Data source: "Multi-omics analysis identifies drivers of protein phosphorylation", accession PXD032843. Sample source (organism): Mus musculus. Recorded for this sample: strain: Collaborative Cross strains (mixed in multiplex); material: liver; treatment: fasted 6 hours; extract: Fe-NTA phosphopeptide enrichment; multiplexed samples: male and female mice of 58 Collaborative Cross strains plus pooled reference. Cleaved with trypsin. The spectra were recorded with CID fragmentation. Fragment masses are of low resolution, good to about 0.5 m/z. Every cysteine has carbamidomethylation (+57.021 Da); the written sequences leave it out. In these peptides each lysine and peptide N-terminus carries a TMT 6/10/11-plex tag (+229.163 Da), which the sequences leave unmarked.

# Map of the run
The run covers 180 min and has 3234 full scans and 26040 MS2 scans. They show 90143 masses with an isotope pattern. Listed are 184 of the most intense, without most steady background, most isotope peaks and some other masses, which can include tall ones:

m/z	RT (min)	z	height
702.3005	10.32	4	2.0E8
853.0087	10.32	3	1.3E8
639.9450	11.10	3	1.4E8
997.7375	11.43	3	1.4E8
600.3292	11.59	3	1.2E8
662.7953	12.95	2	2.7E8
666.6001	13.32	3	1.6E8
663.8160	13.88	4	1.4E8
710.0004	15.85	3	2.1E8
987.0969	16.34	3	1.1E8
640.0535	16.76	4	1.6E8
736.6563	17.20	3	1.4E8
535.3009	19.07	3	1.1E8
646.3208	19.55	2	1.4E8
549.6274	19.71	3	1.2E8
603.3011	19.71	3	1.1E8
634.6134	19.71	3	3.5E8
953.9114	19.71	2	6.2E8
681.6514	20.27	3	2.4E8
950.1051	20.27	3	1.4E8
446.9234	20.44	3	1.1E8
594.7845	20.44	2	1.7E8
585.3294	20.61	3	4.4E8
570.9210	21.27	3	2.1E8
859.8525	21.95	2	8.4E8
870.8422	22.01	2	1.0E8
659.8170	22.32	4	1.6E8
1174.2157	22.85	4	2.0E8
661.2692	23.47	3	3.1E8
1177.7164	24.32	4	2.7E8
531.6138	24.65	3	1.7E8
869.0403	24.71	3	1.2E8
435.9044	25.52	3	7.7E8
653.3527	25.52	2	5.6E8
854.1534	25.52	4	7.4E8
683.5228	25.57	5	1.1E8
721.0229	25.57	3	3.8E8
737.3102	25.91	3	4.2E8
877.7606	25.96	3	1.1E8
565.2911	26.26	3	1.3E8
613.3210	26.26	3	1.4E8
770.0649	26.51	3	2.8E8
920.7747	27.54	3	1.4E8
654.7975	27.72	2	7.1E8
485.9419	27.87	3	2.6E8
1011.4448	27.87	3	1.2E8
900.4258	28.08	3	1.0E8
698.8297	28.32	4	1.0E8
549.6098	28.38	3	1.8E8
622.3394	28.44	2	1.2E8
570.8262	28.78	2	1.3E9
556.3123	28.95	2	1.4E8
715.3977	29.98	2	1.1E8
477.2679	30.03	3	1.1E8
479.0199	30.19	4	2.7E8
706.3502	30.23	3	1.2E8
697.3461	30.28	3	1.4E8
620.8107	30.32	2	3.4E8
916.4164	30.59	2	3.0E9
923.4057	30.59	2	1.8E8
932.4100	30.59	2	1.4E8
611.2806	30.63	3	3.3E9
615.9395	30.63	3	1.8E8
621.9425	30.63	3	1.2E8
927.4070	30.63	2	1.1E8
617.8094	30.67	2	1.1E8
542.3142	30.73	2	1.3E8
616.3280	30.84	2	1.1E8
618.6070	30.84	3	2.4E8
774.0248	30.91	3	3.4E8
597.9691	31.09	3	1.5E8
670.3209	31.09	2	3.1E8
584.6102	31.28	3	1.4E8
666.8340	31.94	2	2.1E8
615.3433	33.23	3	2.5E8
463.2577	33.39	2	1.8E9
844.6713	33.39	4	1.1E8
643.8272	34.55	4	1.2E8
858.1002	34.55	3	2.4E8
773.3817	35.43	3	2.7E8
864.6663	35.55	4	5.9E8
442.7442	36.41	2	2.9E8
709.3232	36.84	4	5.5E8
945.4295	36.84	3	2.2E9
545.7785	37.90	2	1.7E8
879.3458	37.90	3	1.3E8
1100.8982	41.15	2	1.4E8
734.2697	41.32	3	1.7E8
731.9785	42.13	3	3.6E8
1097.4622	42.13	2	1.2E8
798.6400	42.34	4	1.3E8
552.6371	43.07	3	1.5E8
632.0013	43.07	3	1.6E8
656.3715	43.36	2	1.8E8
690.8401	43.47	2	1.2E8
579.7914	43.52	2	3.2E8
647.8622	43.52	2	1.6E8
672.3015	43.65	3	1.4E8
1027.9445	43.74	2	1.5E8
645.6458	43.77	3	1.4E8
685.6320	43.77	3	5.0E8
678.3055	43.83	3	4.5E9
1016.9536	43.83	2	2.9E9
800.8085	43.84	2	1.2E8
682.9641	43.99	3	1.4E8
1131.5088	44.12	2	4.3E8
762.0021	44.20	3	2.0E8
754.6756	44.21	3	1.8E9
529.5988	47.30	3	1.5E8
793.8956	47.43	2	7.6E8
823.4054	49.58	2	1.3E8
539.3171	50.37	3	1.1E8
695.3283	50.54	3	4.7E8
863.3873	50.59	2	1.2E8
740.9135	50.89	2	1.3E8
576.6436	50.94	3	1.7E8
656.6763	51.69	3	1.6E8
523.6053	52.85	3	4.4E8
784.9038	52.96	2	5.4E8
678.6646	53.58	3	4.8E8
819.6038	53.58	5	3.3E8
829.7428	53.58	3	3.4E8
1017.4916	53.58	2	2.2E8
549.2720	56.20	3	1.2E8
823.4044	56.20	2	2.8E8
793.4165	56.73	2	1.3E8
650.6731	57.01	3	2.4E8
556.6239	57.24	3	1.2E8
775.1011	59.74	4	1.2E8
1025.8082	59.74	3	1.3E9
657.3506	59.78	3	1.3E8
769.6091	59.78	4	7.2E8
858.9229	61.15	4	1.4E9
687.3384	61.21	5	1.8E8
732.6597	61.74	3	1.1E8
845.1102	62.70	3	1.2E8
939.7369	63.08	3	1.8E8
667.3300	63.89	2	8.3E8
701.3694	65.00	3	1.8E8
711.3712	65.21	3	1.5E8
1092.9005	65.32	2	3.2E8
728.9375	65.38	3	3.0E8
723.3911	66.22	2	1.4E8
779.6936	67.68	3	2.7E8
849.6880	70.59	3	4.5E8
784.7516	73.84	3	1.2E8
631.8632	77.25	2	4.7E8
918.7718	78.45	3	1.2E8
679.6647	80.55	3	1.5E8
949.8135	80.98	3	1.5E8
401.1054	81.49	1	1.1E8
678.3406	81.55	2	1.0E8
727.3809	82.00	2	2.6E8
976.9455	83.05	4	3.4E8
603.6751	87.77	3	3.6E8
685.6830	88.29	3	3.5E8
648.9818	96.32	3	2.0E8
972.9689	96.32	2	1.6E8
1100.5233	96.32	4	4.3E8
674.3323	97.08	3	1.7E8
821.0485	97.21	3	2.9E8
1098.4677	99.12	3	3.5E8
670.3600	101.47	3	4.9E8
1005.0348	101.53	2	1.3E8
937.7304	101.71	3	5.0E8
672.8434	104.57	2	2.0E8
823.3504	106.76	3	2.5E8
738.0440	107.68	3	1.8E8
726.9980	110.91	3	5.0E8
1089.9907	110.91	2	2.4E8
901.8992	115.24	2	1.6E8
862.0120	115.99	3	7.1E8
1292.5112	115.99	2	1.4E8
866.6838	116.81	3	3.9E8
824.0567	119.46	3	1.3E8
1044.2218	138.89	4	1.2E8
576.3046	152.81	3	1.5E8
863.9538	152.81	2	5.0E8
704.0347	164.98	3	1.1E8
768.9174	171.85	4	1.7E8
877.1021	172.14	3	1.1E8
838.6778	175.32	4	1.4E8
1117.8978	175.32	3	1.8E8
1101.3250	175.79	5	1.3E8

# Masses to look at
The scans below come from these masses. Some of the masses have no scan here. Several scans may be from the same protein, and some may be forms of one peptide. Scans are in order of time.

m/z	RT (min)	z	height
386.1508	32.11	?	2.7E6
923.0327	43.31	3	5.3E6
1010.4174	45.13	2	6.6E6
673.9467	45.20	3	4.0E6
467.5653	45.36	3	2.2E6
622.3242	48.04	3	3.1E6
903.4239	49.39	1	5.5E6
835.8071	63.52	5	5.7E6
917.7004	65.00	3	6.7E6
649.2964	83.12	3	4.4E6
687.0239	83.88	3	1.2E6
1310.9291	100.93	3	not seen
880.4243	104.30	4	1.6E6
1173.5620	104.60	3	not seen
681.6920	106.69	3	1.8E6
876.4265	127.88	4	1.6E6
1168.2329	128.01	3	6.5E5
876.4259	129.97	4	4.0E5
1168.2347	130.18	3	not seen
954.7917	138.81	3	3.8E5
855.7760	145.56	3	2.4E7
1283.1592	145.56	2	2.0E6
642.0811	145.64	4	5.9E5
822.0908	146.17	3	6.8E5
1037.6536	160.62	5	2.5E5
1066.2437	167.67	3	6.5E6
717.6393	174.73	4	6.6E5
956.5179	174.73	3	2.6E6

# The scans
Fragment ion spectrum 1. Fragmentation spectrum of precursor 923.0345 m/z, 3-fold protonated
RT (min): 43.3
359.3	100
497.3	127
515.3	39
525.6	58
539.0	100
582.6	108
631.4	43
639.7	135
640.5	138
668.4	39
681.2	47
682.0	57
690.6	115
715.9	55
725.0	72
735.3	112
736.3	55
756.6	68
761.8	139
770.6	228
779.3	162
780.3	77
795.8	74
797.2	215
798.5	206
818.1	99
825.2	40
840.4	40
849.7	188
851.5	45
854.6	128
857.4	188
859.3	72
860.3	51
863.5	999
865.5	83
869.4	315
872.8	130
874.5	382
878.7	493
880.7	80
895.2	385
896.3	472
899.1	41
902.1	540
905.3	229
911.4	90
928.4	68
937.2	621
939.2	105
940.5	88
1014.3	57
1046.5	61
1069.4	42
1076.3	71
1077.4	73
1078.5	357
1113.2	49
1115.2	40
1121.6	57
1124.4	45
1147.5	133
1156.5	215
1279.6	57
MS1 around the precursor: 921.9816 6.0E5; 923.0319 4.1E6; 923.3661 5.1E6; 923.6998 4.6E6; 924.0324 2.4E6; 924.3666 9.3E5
Annotation: 798.5 [y7], 895.2 [y8], 735.3 [b4], 939.2 [b6], 539.0 [b7^2], 582.6 [b8^2], 639.7 [b9^2], 690.6 [b10^2], 770.6 [b11^2], 863.5 [b12^2], 937.2 [b13^2], 1121.6 [b17^2], 515.3 [y5-H3PO4], 854.6 [b12-H2O^2], 911.4 [a6], 359.3 [y3 or b1], 797.2 [y8-H3PO4 or y14-H3PO4^2], 736.3 [b4 13C]
Likeliest peptide: ECSEFGHSDTCWM[Oxidation]PGQSS[Phospho]PSR (confidence 65%) / ECSEFGHSDTCWM[Oxidation]PGQSSPS[Phospho]R (confidence 20%) / ECSEFGHSDTCWM[Oxidation]PGQS[Phospho]SPSR (confidence 10%)
These differ only in where the modification sits.
Protein: Protocadherin 1 (Pcdh1, F7BJK1)

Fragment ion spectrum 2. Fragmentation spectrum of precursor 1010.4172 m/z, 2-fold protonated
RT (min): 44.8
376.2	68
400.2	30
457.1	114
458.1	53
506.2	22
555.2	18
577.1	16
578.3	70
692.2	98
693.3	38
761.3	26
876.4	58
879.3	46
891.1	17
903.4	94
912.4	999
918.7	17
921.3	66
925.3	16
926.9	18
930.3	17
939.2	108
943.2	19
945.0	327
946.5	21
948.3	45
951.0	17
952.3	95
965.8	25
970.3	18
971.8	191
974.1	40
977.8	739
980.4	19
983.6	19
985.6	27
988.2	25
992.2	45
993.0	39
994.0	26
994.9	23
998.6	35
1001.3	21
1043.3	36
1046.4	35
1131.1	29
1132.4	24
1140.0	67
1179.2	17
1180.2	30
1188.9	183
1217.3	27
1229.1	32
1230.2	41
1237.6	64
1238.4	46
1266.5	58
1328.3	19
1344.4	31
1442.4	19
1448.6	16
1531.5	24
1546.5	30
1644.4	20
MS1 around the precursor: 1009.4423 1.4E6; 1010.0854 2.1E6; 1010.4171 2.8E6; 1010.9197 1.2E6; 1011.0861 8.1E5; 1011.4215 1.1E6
Annotation: 376.2 [y1], 578.3 [y3], 693.3 [y4], 879.3 [y6], 1046.4 [y7], 506.2 [b2], 692.2 [b4], 1442.4 [b10], 1644.4 [b12], 948.3 [y7-H3PO4], 1230.2 [y9-H3PO4], 761.3 [b5-H3PO4], 876.4 [b6-H3PO4], 1043.3 [b7-H3PO4], 1344.4 [b10-H3PO4], 1546.5 [b12-H3PO4], 1001.3 [precursor-H2O^2]
Likeliest peptide: LYADS[Phospho]DS[Phospho]GEDSDK (confidence 90%)
Protein: Kinesin-like protein KIF1C (Kif1c, O35071)

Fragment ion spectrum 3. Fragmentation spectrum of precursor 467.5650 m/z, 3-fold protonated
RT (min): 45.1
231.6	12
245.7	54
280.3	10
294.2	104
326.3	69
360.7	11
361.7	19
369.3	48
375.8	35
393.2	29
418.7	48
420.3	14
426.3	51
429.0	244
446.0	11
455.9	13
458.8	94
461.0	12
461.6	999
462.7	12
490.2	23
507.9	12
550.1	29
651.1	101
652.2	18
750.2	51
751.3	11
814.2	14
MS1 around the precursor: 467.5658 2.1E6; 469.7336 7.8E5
Annotation: 369.3 [y3], 550.1 [y4], 651.1 [y5], 326.3 [y5^2], 814.2 [y6], 393.2 [b1], 490.2 [b2], 245.7 [b2^2], 294.2 [b3^2], 750.2 [b4], 375.8 [b4^2], 426.3 [b5^2], 461.6 [precursor-H2O^3], 652.2 [y5 13C], 751.3 [b4 13C]
Likeliest peptide: YPPYTT[Phospho]PPR (confidence 98%)
Protein: Kinesin-like protein KIF1C (Kif1c, O35071)

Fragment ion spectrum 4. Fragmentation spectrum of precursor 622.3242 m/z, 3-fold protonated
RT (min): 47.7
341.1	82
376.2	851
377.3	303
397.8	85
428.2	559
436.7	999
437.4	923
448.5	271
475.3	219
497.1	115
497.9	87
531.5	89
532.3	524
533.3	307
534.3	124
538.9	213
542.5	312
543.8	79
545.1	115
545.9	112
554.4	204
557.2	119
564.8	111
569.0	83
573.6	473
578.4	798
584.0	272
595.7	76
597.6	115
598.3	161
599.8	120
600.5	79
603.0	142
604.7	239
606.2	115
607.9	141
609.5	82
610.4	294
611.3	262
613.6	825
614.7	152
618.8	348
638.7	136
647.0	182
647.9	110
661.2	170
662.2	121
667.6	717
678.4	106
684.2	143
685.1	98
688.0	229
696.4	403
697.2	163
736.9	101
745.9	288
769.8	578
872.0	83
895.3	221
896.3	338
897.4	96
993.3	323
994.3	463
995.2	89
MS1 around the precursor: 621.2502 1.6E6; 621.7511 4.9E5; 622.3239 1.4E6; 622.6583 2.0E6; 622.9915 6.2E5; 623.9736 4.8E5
Annotation: 376.2 [y1], 475.3 [y2], 532.3 [y3], 436.7 [y6^2], 542.5 [y8^2], 993.3 [b7], 603.0 [b9^2], 667.6 [b10^2], 598.3 [b4-NH3], 448.5 [b7-H3PO4^2], 647.0 [b11-H3PO4^2], 497.1 [b7^2 or b8-H3PO4^2], 661.2 [y4 or y10^2], 377.3 [y1 13C]
Likeliest peptide: LSNAS[Phospho]PNPNEGVK (confidence 60%) / LS[Phospho]NASPNPNEGVK (confidence 25%)
These differ only in where the modification sits.
Protein: RNA polymerase II elongation factor ELL2 (Ell2, Q3UKU1), if the peptide is right

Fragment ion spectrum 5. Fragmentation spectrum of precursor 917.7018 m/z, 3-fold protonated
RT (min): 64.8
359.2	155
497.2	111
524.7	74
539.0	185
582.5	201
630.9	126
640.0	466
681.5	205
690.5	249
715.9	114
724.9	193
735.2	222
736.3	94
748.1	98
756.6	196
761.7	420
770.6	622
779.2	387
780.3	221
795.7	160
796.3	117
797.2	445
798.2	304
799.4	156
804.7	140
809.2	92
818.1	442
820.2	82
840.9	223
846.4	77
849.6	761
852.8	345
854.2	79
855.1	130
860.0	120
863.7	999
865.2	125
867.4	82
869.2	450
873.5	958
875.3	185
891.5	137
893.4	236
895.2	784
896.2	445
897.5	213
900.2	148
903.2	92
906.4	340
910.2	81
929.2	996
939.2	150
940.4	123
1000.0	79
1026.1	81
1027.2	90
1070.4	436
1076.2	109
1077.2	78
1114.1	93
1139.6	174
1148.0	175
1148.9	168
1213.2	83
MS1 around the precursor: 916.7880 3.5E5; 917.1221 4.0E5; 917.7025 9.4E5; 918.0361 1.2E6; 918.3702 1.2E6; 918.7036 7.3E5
Annotation: 895.2 [y8], 735.2 [b4], 939.2 [b6], 1076.2 [b7], 582.5 [b8^2], 640.0 [b9^2], 690.5 [b10^2], 770.6 [b11^2], 863.7 [b12^2], 929.2 [b13^2], 1070.4 [b16^2], 797.2 [y8-H3PO4], 1000.0 [y17-H2O^2], 359.2 [y3 or b1], 1148.0 [b18-H3PO4^2 or y20-H3PO4^2], 736.3 [b4 13C], 896.2 [y8 13C], 1077.2 [b7 13C]
Likeliest peptide: ECSEFGHSDTCWMPGQSS[Phospho]PSR (confidence 70%) / ECSEFGHSDTCWMPGQS[Phospho]SPSR (confidence 15%) / ECSEFGHSDTCWMPGQSSPS[Phospho]R (confidence 15%)
These differ only in where the modification sits.
Protein: Protocadherin 1 (Pcdh1, F7BJK1)

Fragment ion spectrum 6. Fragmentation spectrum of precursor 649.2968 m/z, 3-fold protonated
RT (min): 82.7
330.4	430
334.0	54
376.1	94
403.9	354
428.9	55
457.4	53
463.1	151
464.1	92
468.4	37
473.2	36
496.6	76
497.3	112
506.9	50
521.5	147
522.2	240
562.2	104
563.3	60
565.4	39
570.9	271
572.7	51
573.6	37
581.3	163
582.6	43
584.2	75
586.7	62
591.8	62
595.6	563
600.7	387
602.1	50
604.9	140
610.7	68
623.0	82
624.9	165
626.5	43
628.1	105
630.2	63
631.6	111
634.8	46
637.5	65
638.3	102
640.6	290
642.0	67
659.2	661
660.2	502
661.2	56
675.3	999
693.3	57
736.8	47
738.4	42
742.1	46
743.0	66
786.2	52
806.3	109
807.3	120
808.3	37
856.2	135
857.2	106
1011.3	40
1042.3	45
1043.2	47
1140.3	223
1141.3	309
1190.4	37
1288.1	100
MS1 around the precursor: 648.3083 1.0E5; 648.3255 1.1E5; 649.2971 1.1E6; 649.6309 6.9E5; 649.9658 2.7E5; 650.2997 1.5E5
Annotation: 376.1 [y3], 463.1 [y4], 562.2 [y5], 659.2 [y6], 330.4 [y6^2], 806.3 [y7], 403.9 [y7^2], 496.6 [y9^2], 1011.3 [b7], 1140.3 [b8], 570.9 [b8^2], 856.2 [b6-H3PO4], 457.4 [b7-H3PO4^2], 1042.3 [b8-H3PO4], 522.2 [b8-H3PO4^2], 595.6 [b9-H3PO4^2], 736.8 [b12-H3PO4^2], 628.1 [y11-NH3^2 or y11-H2O^2]
Likeliest peptide: VDDDS[Phospho]LGEFPVSNSR (confidence 99%)
Protein: Zinc finger protein ubi-d4 (Dpf2, Q61103)

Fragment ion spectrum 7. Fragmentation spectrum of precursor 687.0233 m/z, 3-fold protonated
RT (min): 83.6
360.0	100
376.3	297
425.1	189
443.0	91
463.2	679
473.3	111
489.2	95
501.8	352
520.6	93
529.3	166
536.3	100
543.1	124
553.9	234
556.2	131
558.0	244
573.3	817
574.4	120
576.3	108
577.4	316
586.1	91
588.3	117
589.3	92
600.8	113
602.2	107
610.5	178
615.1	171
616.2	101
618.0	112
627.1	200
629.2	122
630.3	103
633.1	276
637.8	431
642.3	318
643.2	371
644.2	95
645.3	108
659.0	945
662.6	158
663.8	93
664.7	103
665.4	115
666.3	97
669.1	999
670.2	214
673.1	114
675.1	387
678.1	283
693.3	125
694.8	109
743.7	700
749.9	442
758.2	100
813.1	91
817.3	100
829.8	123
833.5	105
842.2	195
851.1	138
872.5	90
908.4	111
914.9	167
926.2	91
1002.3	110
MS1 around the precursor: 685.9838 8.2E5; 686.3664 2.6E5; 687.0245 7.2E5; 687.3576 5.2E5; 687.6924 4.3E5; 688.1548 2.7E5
Annotation: 376.3 [y1], 463.2 [y2], 576.3 [y3], 529.3 [y7^2], 743.7 [y11^2], 851.1 [y13^2], 573.3 [b3], 817.3 [b5], 501.8 [b7^2], 602.2 [b9^2], 659.0 [b10^2], 645.3 [y4-H3PO4], 872.5 [y6-H3PO4], 693.3 [b11-H3PO4^2], 749.9 [b12-H3PO4^2], 574.4 [b3 13C]
Likeliest peptide: ETIPM[Oxidation]NASNLS[Phospho]LSK (confidence 85%) / ETIPM[Oxidation]NAS[Phospho]NLSLSK (confidence 10%)
These differ only in where the modification sits.
Protein: Tumor necrosis factor receptor superfamily member 6 (Fas, P25446)

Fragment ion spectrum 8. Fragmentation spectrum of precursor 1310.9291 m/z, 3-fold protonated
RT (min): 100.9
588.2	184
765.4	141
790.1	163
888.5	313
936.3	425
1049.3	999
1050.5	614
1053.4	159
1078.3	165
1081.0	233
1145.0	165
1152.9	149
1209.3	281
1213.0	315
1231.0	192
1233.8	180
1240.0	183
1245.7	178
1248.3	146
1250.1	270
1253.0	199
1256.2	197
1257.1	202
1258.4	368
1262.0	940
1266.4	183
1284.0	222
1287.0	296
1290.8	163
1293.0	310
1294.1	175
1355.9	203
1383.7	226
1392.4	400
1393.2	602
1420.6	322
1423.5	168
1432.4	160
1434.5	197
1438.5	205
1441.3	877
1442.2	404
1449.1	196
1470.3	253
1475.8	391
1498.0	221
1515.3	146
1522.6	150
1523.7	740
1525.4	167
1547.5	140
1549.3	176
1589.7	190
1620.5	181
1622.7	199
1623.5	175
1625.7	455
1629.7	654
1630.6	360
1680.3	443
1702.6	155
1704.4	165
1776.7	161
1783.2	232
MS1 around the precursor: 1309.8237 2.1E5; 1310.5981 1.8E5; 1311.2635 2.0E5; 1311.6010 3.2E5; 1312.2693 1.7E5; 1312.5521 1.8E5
Annotation: 588.2 [y4], 1434.5 [y11], 1049.3 [y18^2], 1441.3 [y26^2], 1498.0 [y27^2], 936.3 [b6], 765.4 [b12^2], 888.5 [b14^2], 1053.4 [b18^2], 1625.7 [y14-H3PO4], 1383.7 [y25-H2O^2], 1704.4 [b30-H3PO4^2], 1078.3 [y19^2 or y20-H3PO4^2], 1392.4 [y25^2 or y26-H3PO4^2], 1622.7 [y13 or b29-H3PO4^2]
Likeliest peptide: HQVVQDLPPANTFVGTGDTTSTGSEQYS[Phospho]DYSYR via the M+1 peak (confidence 35%) / HQVVQDLPPANTFVGTGDTTSTGS[Phospho]EQYSDYSYR via the M+1 peak (confidence 15%) / HQVVQDLPPANTFVGTGDTTSTGSEQYSDYS[Phospho]YR via the M+1 peak (confidence 10%) / HQVVQDLPPANTFVGTGDTTS[Phospho]TGSEQYSDYSYR via the M+1 peak (confidence 10%)
These differ only in where the modification sits.
Protein: Protocadherin 1 (Pcdh1, F7BJK1), if the peptide is right

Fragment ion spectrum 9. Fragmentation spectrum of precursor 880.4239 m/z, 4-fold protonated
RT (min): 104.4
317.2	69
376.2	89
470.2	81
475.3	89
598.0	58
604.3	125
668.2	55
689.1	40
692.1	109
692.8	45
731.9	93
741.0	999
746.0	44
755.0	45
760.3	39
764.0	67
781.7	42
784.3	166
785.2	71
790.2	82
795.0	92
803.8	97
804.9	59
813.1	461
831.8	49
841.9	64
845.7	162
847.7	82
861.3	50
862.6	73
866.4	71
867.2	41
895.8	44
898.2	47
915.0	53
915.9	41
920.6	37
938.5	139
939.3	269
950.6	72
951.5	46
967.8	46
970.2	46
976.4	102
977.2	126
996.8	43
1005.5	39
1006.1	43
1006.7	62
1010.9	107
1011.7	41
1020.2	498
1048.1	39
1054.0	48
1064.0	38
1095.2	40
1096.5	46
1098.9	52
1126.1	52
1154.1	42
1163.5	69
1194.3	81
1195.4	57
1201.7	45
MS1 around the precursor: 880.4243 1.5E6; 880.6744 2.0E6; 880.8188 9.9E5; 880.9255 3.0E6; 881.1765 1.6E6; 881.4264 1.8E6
Annotation: 470.2 [y4], 668.2 [y6], 866.4 [y8], 741.0 [y14^2], 784.3 [y15^2], 813.1 [y16^2], 862.6 [y17^2], 1006.1 [y20^2], 317.2 [b1], 1194.3 [b10], 976.4 [b19^2], 1020.2 [b20^2], 475.3 [y9-H3PO4^2], 764.0 [y16-H3PO4^2], 1010.9 [b20-H2O^2], 692.1 [y14-H3PO4^2 or y13^2], 867.2 [y8 13C], 1195.4 [b10 13C]
Likeliest peptide: SPGAFDM[Oxidation]SGVGGSLAESVGSPPPAAT[Phospho]PTPTPPTR (confidence 65%) / SPGAFDM[Oxidation]SGVGGSLAESVGSPPPAATPT[Phospho]PTPPTR (confidence 15%) / SPGAFDM[Oxidation]SGVGGSLAESVGSPPPAATPTPT[Phospho]PPTR (confidence 10%) / SPGAFDM[Oxidation]SGVGGSLAESVGS[Phospho]PPPAATPTPTPPTR (confidence 5%)
These differ only in where the modification sits.
Protein: Epsin-1 (Epn1, Q80VP1)

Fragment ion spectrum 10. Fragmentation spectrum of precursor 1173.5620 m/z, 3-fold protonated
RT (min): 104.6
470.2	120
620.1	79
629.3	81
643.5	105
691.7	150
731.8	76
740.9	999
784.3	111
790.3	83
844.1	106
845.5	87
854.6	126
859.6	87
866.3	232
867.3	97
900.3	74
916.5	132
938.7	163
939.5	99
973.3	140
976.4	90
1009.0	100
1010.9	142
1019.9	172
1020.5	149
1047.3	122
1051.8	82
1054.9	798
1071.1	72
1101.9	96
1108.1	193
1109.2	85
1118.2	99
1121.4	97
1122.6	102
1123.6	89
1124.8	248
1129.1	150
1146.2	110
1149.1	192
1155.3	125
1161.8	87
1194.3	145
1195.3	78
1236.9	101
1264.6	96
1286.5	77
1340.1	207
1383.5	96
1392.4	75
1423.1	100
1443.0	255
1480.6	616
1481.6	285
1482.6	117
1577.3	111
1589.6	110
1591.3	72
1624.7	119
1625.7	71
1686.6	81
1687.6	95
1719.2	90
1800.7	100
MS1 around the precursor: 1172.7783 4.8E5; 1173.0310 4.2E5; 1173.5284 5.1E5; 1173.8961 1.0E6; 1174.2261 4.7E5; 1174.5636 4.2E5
Annotation: 470.2 [y4], 866.3 [y8], 1047.3 [y9], 1286.5 [y12], 1383.5 [y13], 1480.6 [y14], 740.9 [y14^2], 784.3 [y15^2], 1624.7 [y16], 790.3 [b15^2], 976.4 [b19^2], 1019.9 [b20^2], 1020.5 [y10-H3PO4], 731.8 [y14-H2O^2], 1010.9 [b20-H2O^2], 1108.1 [b22-H2O^2], 867.3 [y8 13C], 1481.6 [y14 13C]
Likeliest peptide: SPGAFDM[Oxidation]SGVGGSLAESVGSPPPAAT[Phospho]PTPTPPTR (confidence 60%) / SPGAFDM[Oxidation]SGVGGSLAESVGSPPPAATPT[Phospho]PTPPTR (confidence 15%) / SPGAFDM[Oxidation]SGVGGSLAESVGSPPPAATPTPT[Phospho]PPTR (confidence 10%)
These differ only in where the modification sits.
Protein: Epsin-1 (Epn1, Q80VP1)

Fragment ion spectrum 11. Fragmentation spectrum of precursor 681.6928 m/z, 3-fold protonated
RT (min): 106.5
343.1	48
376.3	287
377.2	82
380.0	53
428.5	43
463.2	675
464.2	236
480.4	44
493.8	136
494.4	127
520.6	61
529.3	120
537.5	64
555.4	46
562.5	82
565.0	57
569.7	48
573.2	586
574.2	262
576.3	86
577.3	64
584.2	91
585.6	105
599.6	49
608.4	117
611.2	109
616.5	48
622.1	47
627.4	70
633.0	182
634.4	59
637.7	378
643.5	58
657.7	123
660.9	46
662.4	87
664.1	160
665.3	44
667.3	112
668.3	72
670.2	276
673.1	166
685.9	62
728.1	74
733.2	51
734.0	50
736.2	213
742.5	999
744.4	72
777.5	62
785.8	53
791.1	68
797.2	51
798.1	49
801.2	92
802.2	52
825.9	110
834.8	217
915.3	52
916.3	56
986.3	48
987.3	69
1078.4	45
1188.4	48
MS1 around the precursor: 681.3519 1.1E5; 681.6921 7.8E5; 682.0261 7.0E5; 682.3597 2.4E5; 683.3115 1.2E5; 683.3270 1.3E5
Relative to scan 7, the neutral mass is about 15.99 Da lighter. The peaks in common include scan 7's b3, y1, y2, y3 and y7^2. Shifted by that mass, divided by the ion's charge: scan 7's b5 to 801.2, b7^2 to 493.8, y11^2 to 736.2.
Annotation: 376.3 [y1], 463.2 [y2], 576.3 [y3], 529.3 [y7^2], 736.2 [y11^2], 573.2 [b3], 670.2 [b4], 801.2 [b5], 915.3 [b6], 986.3 [b7], 493.8 [b7^2], 480.4 [y7-H3PO4^2], 585.6 [b9-H3PO4^2], 377.2 [y1 13C], 464.2 [y2 13C], 574.2 [b3 13C], 802.2 [b5 13C]
Likeliest peptide: ETIPMNAS[Phospho]NLSLSK (confidence 70%) / ETIPMNASNLS[Phospho]LSK (confidence 30%)
These differ only in where the modification sits.
Protein: Tumor necrosis factor receptor superfamily member 6 (Fas, P25446)

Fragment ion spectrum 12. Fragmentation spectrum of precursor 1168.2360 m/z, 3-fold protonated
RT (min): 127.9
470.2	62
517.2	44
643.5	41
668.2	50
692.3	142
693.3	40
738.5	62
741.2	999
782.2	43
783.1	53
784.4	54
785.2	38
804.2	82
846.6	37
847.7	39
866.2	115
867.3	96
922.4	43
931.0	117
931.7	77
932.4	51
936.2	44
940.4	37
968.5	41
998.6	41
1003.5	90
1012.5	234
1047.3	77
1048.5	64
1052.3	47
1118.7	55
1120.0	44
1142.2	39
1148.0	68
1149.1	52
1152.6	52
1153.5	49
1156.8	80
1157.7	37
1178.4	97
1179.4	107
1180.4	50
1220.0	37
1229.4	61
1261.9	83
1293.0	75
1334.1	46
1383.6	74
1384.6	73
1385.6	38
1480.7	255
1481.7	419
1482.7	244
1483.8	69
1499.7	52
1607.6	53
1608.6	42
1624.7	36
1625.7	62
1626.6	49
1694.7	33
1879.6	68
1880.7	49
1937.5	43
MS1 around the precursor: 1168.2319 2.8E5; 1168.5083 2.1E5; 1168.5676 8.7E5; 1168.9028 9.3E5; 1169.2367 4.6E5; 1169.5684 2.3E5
Annotation: 470.2 [y4], 668.2 [y6], 866.2 [y8], 1047.3 [y9], 1383.6 [y13], 1480.7 [y14], 741.2 [y14^2], 784.4 [y15^2], 1624.7 [y16], 804.2 [b6], 1178.4 [b10], 968.5 [b19^2], 1607.6 [y16-NH3], 1625.7 [y17-H3PO4], 931.0 [b18-H2O^2], 692.3 [y13^2 or y14-H3PO4^2], 1384.6 [y13 13C], 1608.6 [y16-NH3 13C], 1626.6 [y17-H3PO4 13C]
Likeliest peptide: SPGAFDMSGVGGSLAESVGSPPPAAT[Phospho]PTPTPPTR (confidence 65%) / SPGAFDMSGVGGSLAESVGSPPPAATPT[Phospho]PTPPTR (confidence 20%) / SPGAFDMSGVGGSLAESVGSPPPAATPTPT[Phospho]PPTR (confidence 5%)
These differ only in where the modification sits.
Protein: Epsin-1 (Epn1, Q80VP1)

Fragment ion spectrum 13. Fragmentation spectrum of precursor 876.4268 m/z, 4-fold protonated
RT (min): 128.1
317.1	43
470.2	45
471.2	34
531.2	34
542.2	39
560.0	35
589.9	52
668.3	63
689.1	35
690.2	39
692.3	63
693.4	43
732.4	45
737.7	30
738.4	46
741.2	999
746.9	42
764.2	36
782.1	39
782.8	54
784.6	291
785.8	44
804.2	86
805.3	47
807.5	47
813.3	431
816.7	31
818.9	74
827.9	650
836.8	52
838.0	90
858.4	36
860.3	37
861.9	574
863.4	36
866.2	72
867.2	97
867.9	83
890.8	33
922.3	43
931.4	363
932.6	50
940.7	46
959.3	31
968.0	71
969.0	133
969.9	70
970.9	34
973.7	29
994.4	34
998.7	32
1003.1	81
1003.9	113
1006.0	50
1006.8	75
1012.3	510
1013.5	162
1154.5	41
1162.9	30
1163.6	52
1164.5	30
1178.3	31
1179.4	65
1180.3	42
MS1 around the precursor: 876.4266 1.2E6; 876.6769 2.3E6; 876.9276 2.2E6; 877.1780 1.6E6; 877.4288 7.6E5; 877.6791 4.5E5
Annotation: 470.2 [y4], 668.3 [y6], 866.2 [y8], 741.2 [y14^2], 784.6 [y15^2], 1006.0 [y20^2], 1162.9 [y24^2], 317.1 [b1], 542.2 [b4], 689.1 [b5], 804.2 [b6], 1178.3 [b10], 1012.3 [b20^2], 1003.1 [b20-H2O^2], 813.3 [y17-H3PO4^2 or y16^2], 931.4 [b18-H2O^2 or b18-NH3^2], 805.3 [b6 13C]
Likeliest peptide: SPGAFDMSGVGGSLAESVGSPPPAAT[Phospho]PTPTPPTR (confidence 70%) / SPGAFDMSGVGGSLAESVGSPPPAATPT[Phospho]PTPPTR (confidence 15%) / SPGAFDMSGVGGSLAESVGSPPPAATPTPT[Phospho]PPTR (confidence 5%)
These differ only in where the modification sits.
Protein: Epsin-1 (Epn1, Q80VP1)

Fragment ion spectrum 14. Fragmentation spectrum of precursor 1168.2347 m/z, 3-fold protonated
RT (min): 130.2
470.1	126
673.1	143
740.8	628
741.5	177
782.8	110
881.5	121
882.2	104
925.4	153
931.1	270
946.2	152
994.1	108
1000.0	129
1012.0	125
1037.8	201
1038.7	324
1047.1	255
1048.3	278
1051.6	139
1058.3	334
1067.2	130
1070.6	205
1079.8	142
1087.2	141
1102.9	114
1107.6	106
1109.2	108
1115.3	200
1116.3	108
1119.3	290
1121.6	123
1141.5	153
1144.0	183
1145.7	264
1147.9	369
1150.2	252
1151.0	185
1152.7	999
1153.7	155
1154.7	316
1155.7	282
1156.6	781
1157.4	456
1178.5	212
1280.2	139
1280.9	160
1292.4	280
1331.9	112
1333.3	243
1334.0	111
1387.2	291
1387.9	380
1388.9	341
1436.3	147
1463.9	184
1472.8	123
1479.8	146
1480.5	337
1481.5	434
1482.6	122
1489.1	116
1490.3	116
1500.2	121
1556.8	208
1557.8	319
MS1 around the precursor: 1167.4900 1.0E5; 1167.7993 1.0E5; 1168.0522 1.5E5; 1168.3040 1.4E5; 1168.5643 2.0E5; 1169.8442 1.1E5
Annotation: 470.1 [y4], 946.2 [y8], 1047.1 [y9], 1480.5 [y14], 740.8 [y14^2], 1481.5 [y30^2], 1178.5 [b10], 1292.4 [b12], 1012.0 [b20^2], 1109.2 [b22^2], 881.5 [b17-H2O^2]
Likeliest peptide: SPGAFDMSGVGGSLAESVGSPPPAATPT[Phospho]PTPPTR (confidence 25%) / SPGAFDMSGVGGSLAESVGSPPPAATPTPT[Phospho]PPTR (confidence 25%) / SPGAFDMSGVGGSLAESVGSPPPAAT[Phospho]PTPTPPTR (confidence 5%)
These differ only in where the modification sits.
Protein: Epsin-1 (Epn1, Q80VP1), if the peptide is right

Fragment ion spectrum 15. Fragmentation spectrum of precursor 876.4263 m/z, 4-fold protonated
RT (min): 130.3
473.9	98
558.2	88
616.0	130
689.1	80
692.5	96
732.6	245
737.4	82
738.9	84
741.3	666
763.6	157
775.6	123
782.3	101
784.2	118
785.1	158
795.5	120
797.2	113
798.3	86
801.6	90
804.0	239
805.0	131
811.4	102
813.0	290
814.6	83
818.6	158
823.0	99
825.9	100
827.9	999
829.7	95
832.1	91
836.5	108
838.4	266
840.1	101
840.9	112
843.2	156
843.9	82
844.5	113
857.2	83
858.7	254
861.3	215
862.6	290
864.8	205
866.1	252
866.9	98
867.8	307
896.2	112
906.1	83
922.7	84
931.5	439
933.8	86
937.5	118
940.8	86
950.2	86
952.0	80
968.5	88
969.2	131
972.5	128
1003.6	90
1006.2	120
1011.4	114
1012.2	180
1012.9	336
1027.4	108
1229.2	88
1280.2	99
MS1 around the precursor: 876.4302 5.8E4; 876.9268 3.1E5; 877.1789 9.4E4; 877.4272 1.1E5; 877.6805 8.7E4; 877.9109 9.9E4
Annotation: 473.9 [y8^2], 741.3 [y14^2], 862.6 [y17^2], 906.1 [y18^2], 1006.2 [y20^2], 689.1 [b5], 968.5 [b19^2], 1012.2 [b20^2]
Likeliest peptide: SPGAFDMSGVGGSLAESVGSPPPAATPTPT[Phospho]PPTR (confidence 45%) / SPGAFDMSGVGGSLAESVGSPPPAATPT[Phospho]PTPPTR (confidence 20%) / SPGAFDMSGVGGSLAESVGSPPPAAT[Phospho]PTPTPPTR (confidence 15%) / SPGAFDMSGVGGSLAESVGSPPPAATPTPTPPT[Phospho]R (confidence 10%)
These differ only in where the modification sits.
Protein: Epsin-1 (Epn1, Q80VP1)

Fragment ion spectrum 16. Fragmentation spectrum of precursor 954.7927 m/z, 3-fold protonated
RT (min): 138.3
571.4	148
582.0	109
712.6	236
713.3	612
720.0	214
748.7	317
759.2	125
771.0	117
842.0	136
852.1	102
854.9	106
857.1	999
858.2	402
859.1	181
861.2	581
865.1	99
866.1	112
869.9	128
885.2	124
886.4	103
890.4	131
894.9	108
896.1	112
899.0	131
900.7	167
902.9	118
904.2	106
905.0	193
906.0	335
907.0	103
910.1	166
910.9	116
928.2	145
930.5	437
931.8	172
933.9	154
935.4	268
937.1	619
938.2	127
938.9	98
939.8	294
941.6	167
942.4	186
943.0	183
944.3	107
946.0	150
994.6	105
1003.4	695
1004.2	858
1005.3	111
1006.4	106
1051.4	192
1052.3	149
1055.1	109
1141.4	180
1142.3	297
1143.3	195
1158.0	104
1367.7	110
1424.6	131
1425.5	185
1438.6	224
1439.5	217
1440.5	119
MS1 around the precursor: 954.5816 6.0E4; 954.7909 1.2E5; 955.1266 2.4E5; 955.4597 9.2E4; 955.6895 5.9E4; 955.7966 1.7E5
Annotation: 771.0 [y7], 858.2 [y8], 1141.4 [y10], 1424.6 [y13], 713.3 [y13^2], 748.7 [y14^2], 904.2 [y17^2], 1003.4 [y19^2], 857.1 [b5], 1142.3 [b8], 1438.6 [b11], 759.2 [b5-H3PO4 or b12-H2O^2], 861.2 [b14^2 or y16^2], 859.1 [y8 13C], 1143.3 [b8 13C], 1439.5 [b11 13C]
Likeliest peptide: SM[Oxidation]S[Phospho]LIPTSPQAPGEWPSPEELGAR (confidence 75%) / S[Phospho]M[Oxidation]SLIPTSPQAPGEWPSPEELGAR (confidence 15%)
These differ only in where the modification sits.
Protein: Protein Smaug homolog 2 (Samd4b, Q80XS6)

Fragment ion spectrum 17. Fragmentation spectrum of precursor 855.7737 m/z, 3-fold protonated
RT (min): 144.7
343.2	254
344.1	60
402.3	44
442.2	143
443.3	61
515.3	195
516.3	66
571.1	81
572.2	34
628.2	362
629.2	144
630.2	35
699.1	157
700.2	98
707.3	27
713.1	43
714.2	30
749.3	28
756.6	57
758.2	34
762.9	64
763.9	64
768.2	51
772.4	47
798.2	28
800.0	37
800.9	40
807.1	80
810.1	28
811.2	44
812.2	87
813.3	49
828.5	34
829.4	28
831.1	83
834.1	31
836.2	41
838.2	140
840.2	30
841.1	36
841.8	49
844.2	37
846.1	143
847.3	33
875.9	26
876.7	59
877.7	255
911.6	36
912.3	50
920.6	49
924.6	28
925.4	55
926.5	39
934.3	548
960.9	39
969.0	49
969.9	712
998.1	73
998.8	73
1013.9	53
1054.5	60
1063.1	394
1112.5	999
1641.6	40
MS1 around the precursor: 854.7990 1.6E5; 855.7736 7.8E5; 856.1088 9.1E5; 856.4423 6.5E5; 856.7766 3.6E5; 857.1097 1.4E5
Annotation: 343.2 [y3], 442.2 [y4], 571.1 [y5], 628.2 [y6], 699.1 [y7], 925.4 [y9], 1054.5 [y10], 811.2 [y15^2], 402.3 [b2], 515.3 [b3], 934.3 [b16^2], 969.9 [b17^2], 998.1 [b18^2], 1112.5 [b20^2], 846.1 [y16-H2O^2], 707.3 [b13-H3PO4^2], 828.5 [b15-H3PO4^2], 920.6 [b17-H3PO4^2], 877.7 [b15^2 or y18-H3PO4^2], 516.3 [b3 13C], 572.2 [y5 13C], 629.2 [y6 13C], 926.5 [y9 13C]
Likeliest peptide: TALPTSGSST[Phospho]GELELLAGEVPAR (confidence 55%) / TALPTSGSS[Phospho]TGELELLAGEVPAR (confidence 20%) / TALPTSGS[Phospho]STGELELLAGEVPAR (confidence 15%)
These differ only in where the modification sits.
Protein: Epsin-1 (Epn1, Q80VP1)

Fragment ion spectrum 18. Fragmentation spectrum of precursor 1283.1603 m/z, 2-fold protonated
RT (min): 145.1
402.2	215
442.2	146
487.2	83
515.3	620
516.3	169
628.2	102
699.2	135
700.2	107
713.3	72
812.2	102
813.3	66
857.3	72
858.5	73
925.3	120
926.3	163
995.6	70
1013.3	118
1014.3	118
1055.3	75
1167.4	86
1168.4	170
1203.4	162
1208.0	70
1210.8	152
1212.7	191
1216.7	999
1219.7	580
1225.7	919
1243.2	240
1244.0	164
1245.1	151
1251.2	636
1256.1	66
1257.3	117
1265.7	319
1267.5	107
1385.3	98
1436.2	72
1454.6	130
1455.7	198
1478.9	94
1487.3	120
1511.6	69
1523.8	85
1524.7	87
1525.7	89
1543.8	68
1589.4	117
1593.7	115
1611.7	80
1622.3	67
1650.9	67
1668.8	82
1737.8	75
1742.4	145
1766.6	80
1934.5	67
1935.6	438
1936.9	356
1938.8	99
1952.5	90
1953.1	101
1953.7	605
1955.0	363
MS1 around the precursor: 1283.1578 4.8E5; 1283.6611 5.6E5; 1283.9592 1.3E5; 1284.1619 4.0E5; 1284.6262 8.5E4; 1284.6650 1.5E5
Annotation: 442.2 [y4], 628.2 [y6], 699.2 [y7], 812.2 [y8], 925.3 [y9], 1167.4 [y11], 1454.6 [y14], 1953.7 [y19], 402.2 [b2], 515.3 [b3], 713.3 [b5], 1212.7 [b10], 1511.6 [b13], 1523.8 [y15-H2O], 1611.7 [y16-NH3], 1668.8 [y17-NH3], 1936.9 [y19-NH3], 926.3 [b8-H3PO4], 1013.3 [b9-H3PO4], 487.2 [a3], 516.3 [b3 13C], 813.3 [y8 13C], 1524.7 [y15-H2O 13C]
Likeliest peptide: TALPTS[Phospho]GSSTGELELLAGEVPAR (confidence 55%) / TALPTSGSS[Phospho]TGELELLAGEVPAR (confidence 15%) / TALPTSGS[Phospho]STGELELLAGEVPAR (confidence 15%) / TALPT[Phospho]SGSSTGELELLAGEVPAR (confidence 10%)
These differ only in where the modification sits.
Protein: Epsin-1 (Epn1, Q80VP1)

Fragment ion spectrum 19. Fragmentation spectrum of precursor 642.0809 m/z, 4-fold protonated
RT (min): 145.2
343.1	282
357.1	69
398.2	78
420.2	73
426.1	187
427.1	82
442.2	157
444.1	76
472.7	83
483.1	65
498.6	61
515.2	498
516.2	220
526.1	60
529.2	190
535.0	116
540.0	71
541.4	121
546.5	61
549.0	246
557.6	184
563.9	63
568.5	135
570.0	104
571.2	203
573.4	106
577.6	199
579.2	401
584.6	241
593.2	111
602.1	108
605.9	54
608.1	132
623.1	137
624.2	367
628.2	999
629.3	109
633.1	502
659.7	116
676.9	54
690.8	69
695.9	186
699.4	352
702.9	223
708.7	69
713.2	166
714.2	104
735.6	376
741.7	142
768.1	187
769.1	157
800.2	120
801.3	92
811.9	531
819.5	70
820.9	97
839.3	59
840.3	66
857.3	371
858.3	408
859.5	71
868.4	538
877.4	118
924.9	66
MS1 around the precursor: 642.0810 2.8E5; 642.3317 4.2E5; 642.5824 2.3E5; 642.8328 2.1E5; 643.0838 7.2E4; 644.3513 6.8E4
Annotation: 343.1 [y3], 442.2 [y4], 571.2 [y5], 628.2 [y6], 699.4 [y7], 768.1 [y14^2], 515.2 [b3], 857.3 [b7], 820.9 [b14^2], 877.4 [b15^2], 839.3 [b7-H2O], 690.8 [b12-H2O^2], 868.4 [b15-H2O^2], 924.9 [b16-H2O^2], 811.9 [y15^2 or b14-H2O^2], 516.2 [b3 13C], 629.3 [y6 13C]
Likeliest peptide: TALPTSGSST[Phospho]GELELLAGEVPAR (confidence 40%) / TALPTSGSS[Phospho]TGELELLAGEVPAR (confidence 35%) / TALPTS[Phospho]GSSTGELELLAGEVPAR (confidence 10%) / TALPTSGS[Phospho]STGELELLAGEVPAR (confidence 10%)
These differ only in where the modification sits.
Protein: Epsin-1 (Epn1, Q80VP1)

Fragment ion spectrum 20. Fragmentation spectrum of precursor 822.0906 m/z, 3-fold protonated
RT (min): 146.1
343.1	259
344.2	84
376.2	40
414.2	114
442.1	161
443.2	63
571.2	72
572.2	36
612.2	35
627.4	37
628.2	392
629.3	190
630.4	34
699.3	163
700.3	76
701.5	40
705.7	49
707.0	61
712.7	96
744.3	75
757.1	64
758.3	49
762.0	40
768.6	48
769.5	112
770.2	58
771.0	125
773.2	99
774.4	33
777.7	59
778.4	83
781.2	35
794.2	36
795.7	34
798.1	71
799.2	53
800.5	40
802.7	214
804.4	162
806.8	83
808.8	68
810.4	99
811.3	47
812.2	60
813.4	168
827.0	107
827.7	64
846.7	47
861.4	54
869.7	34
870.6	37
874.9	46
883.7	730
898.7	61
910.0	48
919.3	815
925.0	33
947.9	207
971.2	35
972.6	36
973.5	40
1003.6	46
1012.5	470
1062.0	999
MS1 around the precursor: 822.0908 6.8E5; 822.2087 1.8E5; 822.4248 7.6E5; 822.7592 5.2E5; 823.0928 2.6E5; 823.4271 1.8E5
Annotation: 343.1 [y3], 442.1 [y4], 571.2 [y5], 628.2 [y6], 699.3 [y7], 414.2 [b2], 827.0 [b14^2], 883.7 [b15^2], 919.3 [b16^2], 947.9 [b17^2], 1062.0 [b19^2], 778.4 [b14-H3PO4^2], 443.2 [y4 13C], 572.2 [y5 13C], 629.3 [y6 13C], 700.3 [y7 13C]
Likeliest peptide: ALPTS[Phospho]GSSTGELELLAGEVPAR (confidence 45%) / ALPTSGSS[Phospho]TGELELLAGEVPAR (confidence 15%) / ALPTSGS[Phospho]STGELELLAGEVPAR (confidence 10%) / ALPT[Phospho]SGSSTGELELLAGEVPAR (confidence 10%)
These differ only in where the modification sits.
Protein: Epsin-1 (Epn1, Q80VP1), if the peptide is right

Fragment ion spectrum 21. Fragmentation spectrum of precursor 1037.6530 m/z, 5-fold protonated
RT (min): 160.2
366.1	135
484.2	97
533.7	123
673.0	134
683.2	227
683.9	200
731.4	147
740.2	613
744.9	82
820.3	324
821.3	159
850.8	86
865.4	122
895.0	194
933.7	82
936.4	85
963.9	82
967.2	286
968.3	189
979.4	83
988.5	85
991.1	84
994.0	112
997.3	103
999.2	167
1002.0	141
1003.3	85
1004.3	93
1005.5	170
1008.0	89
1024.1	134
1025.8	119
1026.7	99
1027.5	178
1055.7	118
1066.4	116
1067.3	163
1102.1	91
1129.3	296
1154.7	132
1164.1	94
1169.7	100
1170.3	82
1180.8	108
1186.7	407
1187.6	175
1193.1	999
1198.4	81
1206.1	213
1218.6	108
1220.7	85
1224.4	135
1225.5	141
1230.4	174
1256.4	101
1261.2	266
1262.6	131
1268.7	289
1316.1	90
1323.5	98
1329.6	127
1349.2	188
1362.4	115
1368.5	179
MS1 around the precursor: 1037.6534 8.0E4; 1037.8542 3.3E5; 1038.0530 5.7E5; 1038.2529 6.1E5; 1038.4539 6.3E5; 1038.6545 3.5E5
Annotation: 1198.4 [y9]
Likeliest peptide: GNEARCEEEELESDSDDEVECDLSNMEITEELRQYFAQTER (confidence 25%) / LAASPKPATSPKPLPSPKPSVSPKPSLSAKPSISTK via the M+1 peak (confidence 15%)
The evidence is split between these peptides.

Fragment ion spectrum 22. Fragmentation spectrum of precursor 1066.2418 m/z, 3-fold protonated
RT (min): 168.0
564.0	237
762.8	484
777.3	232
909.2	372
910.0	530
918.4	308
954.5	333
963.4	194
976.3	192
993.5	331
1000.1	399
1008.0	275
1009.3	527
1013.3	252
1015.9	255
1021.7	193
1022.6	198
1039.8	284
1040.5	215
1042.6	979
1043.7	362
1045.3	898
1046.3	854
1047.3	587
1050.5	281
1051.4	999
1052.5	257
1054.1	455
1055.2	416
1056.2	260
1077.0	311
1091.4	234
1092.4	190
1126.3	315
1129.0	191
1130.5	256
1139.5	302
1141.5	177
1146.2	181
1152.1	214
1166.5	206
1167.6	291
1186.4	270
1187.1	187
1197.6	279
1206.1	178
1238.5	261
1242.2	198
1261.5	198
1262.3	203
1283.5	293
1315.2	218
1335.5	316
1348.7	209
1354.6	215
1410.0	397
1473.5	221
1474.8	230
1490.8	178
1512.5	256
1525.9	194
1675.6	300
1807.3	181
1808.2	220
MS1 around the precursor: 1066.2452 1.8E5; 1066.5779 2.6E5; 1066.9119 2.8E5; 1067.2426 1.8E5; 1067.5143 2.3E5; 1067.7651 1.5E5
Annotation: 762.8 [y12^2], 909.2 [y15^2], 1077.0 [y18^2], 1141.5 [y19^2], 1129.0 [b19^2], 1354.6 [b23^2]
Likeliest peptide: TQLWASEPGT[Phospho]PPVPTSLPSQNPILK (confidence 50%) / TQLWAS[Phospho]EPGTPPVPTSLPSQNPILK (confidence 10%)
These differ only in where the modification sits.
Protein: Serrate RNA effector molecule homolog (Srrt, Q99MR6), if the peptide is right

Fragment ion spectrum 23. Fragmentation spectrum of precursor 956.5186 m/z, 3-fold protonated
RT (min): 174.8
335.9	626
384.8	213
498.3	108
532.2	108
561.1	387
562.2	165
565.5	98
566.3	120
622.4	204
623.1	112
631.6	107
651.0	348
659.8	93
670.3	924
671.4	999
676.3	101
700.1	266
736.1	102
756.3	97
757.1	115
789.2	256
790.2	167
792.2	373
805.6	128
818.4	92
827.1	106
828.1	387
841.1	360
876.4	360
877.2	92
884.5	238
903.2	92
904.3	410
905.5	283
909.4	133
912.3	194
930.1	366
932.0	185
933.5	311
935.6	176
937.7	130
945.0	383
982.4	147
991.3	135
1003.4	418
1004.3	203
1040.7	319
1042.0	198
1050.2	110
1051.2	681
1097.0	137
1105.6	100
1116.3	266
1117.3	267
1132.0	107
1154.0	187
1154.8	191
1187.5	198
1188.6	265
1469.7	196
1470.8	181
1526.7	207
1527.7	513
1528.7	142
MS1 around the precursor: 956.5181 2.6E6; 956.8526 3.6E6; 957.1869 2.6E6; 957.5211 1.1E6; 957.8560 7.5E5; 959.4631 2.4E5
Annotation: 561.1 [y5], 789.2 [y7], 904.3 [y8], 1003.4 [y9], 1116.3 [y10], 1187.5 [y11], 1469.7 [y14], 1526.7 [y15], 937.7 [y18^2], 384.8 [b2^2], 671.4 [b7^2], 841.1 [b11^2], 876.4 [b12^2], 982.4 [b14^2], 1154.0 [b17^2], 1132.0 [y21-H2O^2], 670.3 [b2-H3PO4], 335.9 [b2-H3PO4^2], 622.4 [b7-H3PO4^2], 651.0 [b8-H3PO4^2], 756.3 [b10-H3PO4^2], 792.2 [b11-H3PO4^2], 1188.6 [b18-H2O^2], 933.5 [b14-H3PO4^2 or b13^2], 562.2 [y5 13C], 790.2 [y7 13C], 905.5 [y8 13C], 1004.3 [y9 13C], 1470.8 [y14 13C]
Likeliest peptide: KT[Phospho]PESFLGPNAALVDLDSLVSR (confidence 90%) / KTPES[Phospho]FLGPNAALVDLDSLVSR (confidence 10%)
These differ only in where the modification sits.
Protein: Epsin-1 (Epn1, Q80VP1)

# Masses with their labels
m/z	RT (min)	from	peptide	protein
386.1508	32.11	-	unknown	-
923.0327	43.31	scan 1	ECSEFGHSDTCWM[Oxidation]PGQSS[Phospho]PSR (site uncertain)	Pcdh1
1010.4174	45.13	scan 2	LYADS[Phospho]DS[Phospho]GEDSDK	Kif1c
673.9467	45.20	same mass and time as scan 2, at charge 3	LYADS[Phospho]DS[Phospho]GEDSDK	Kif1c
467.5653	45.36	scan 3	YPPYTT[Phospho]PPR	Kif1c
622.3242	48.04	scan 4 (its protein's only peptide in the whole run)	LSNAS[Phospho]PNPNEGVK (uncertain)	Ell2, if the peptide is right (rests on one peptide)
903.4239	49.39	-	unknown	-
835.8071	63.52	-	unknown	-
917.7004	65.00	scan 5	ECSEFGHSDTCWMPGQSS[Phospho]PSR (site uncertain)	Pcdh1
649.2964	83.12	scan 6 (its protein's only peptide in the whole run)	VDDDS[Phospho]LGEFPVSNSR	Dpf2 (rests on one peptide)
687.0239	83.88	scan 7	ETIPM[Oxidation]NASNLS[Phospho]LSK (site uncertain)	Fas
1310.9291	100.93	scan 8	HQVVQDLPPANTFVGTGDTTSTGSEQYS[Phospho]DYSYR via the M+1 peak (only a guess)	Pcdh1, if the peptide is right
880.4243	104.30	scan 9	SPGAFDM[Oxidation]SGVGGSLAESVGSPPPAAT[Phospho]PTPTPPTR (site uncertain)	Epn1
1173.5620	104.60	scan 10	SPGAFDM[Oxidation]SGVGGSLAESVGSPPPAAT[Phospho]PTPTPPTR (site uncertain)	Epn1
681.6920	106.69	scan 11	ETIPMNAS[Phospho]NLSLSK (site uncertain)	Fas
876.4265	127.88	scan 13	SPGAFDMSGVGGSLAESVGSPPPAAT[Phospho]PTPTPPTR (site uncertain)	Epn1
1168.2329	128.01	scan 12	SPGAFDMSGVGGSLAESVGSPPPAAT[Phospho]PTPTPPTR (site uncertain)	Epn1
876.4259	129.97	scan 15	SPGAFDMSGVGGSLAESVGSPPPAATPTPT[Phospho]PPTR (site uncertain)	Epn1
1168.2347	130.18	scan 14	SPGAFDMSGVGGSLAESVGSPPPAATPT[Phospho]PTPPTR (only a guess)	Epn1, if the peptide is right
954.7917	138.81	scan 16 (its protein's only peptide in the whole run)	SM[Oxidation]S[Phospho]LIPTSPQAPGEWPSPEELGAR (site uncertain)	Samd4b (rests on one peptide)
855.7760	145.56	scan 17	TALPTSGSST[Phospho]GELELLAGEVPAR (site uncertain)	Epn1
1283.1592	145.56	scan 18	TALPTS[Phospho]GSSTGELELLAGEVPAR (site uncertain)	Epn1
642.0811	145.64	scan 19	TALPTSGSST[Phospho]GELELLAGEVPAR (site uncertain)	Epn1
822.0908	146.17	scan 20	ALPTS[Phospho]GSSTGELELLAGEVPAR (only a guess)	Epn1, if the peptide is right
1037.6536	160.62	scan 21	GNEARCEEEELESDSDDEVECDLSNMEITEELRQYFAQTER (only a guess)	-
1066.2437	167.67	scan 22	TQLWASEPGT[Phospho]PPVPTSLPSQNPILK (only a guess)	Srrt, if the peptide is right
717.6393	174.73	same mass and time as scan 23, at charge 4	KT[Phospho]PESFLGPNAALVDLDSLVSR (site uncertain)	Epn1
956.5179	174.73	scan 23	KT[Phospho]PESFLGPNAALVDLDSLVSR (site uncertain)	Epn1

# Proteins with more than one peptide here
- Scans 2 and 3: 2 peptides of Kinesin-like protein KIF1C (Kif1c, O35071). These scans cover residues 670-682 and 1075-1083 of its 1100 residues.
- Scans 9, 10, 12, 13, 15, 17, 18, 19 and 23: 3 peptides of Epsin-1 (Epn1, Q80VP1). These scans cover residues 411-489 of its 575 residues. Scans 14 and 20 may belong here too.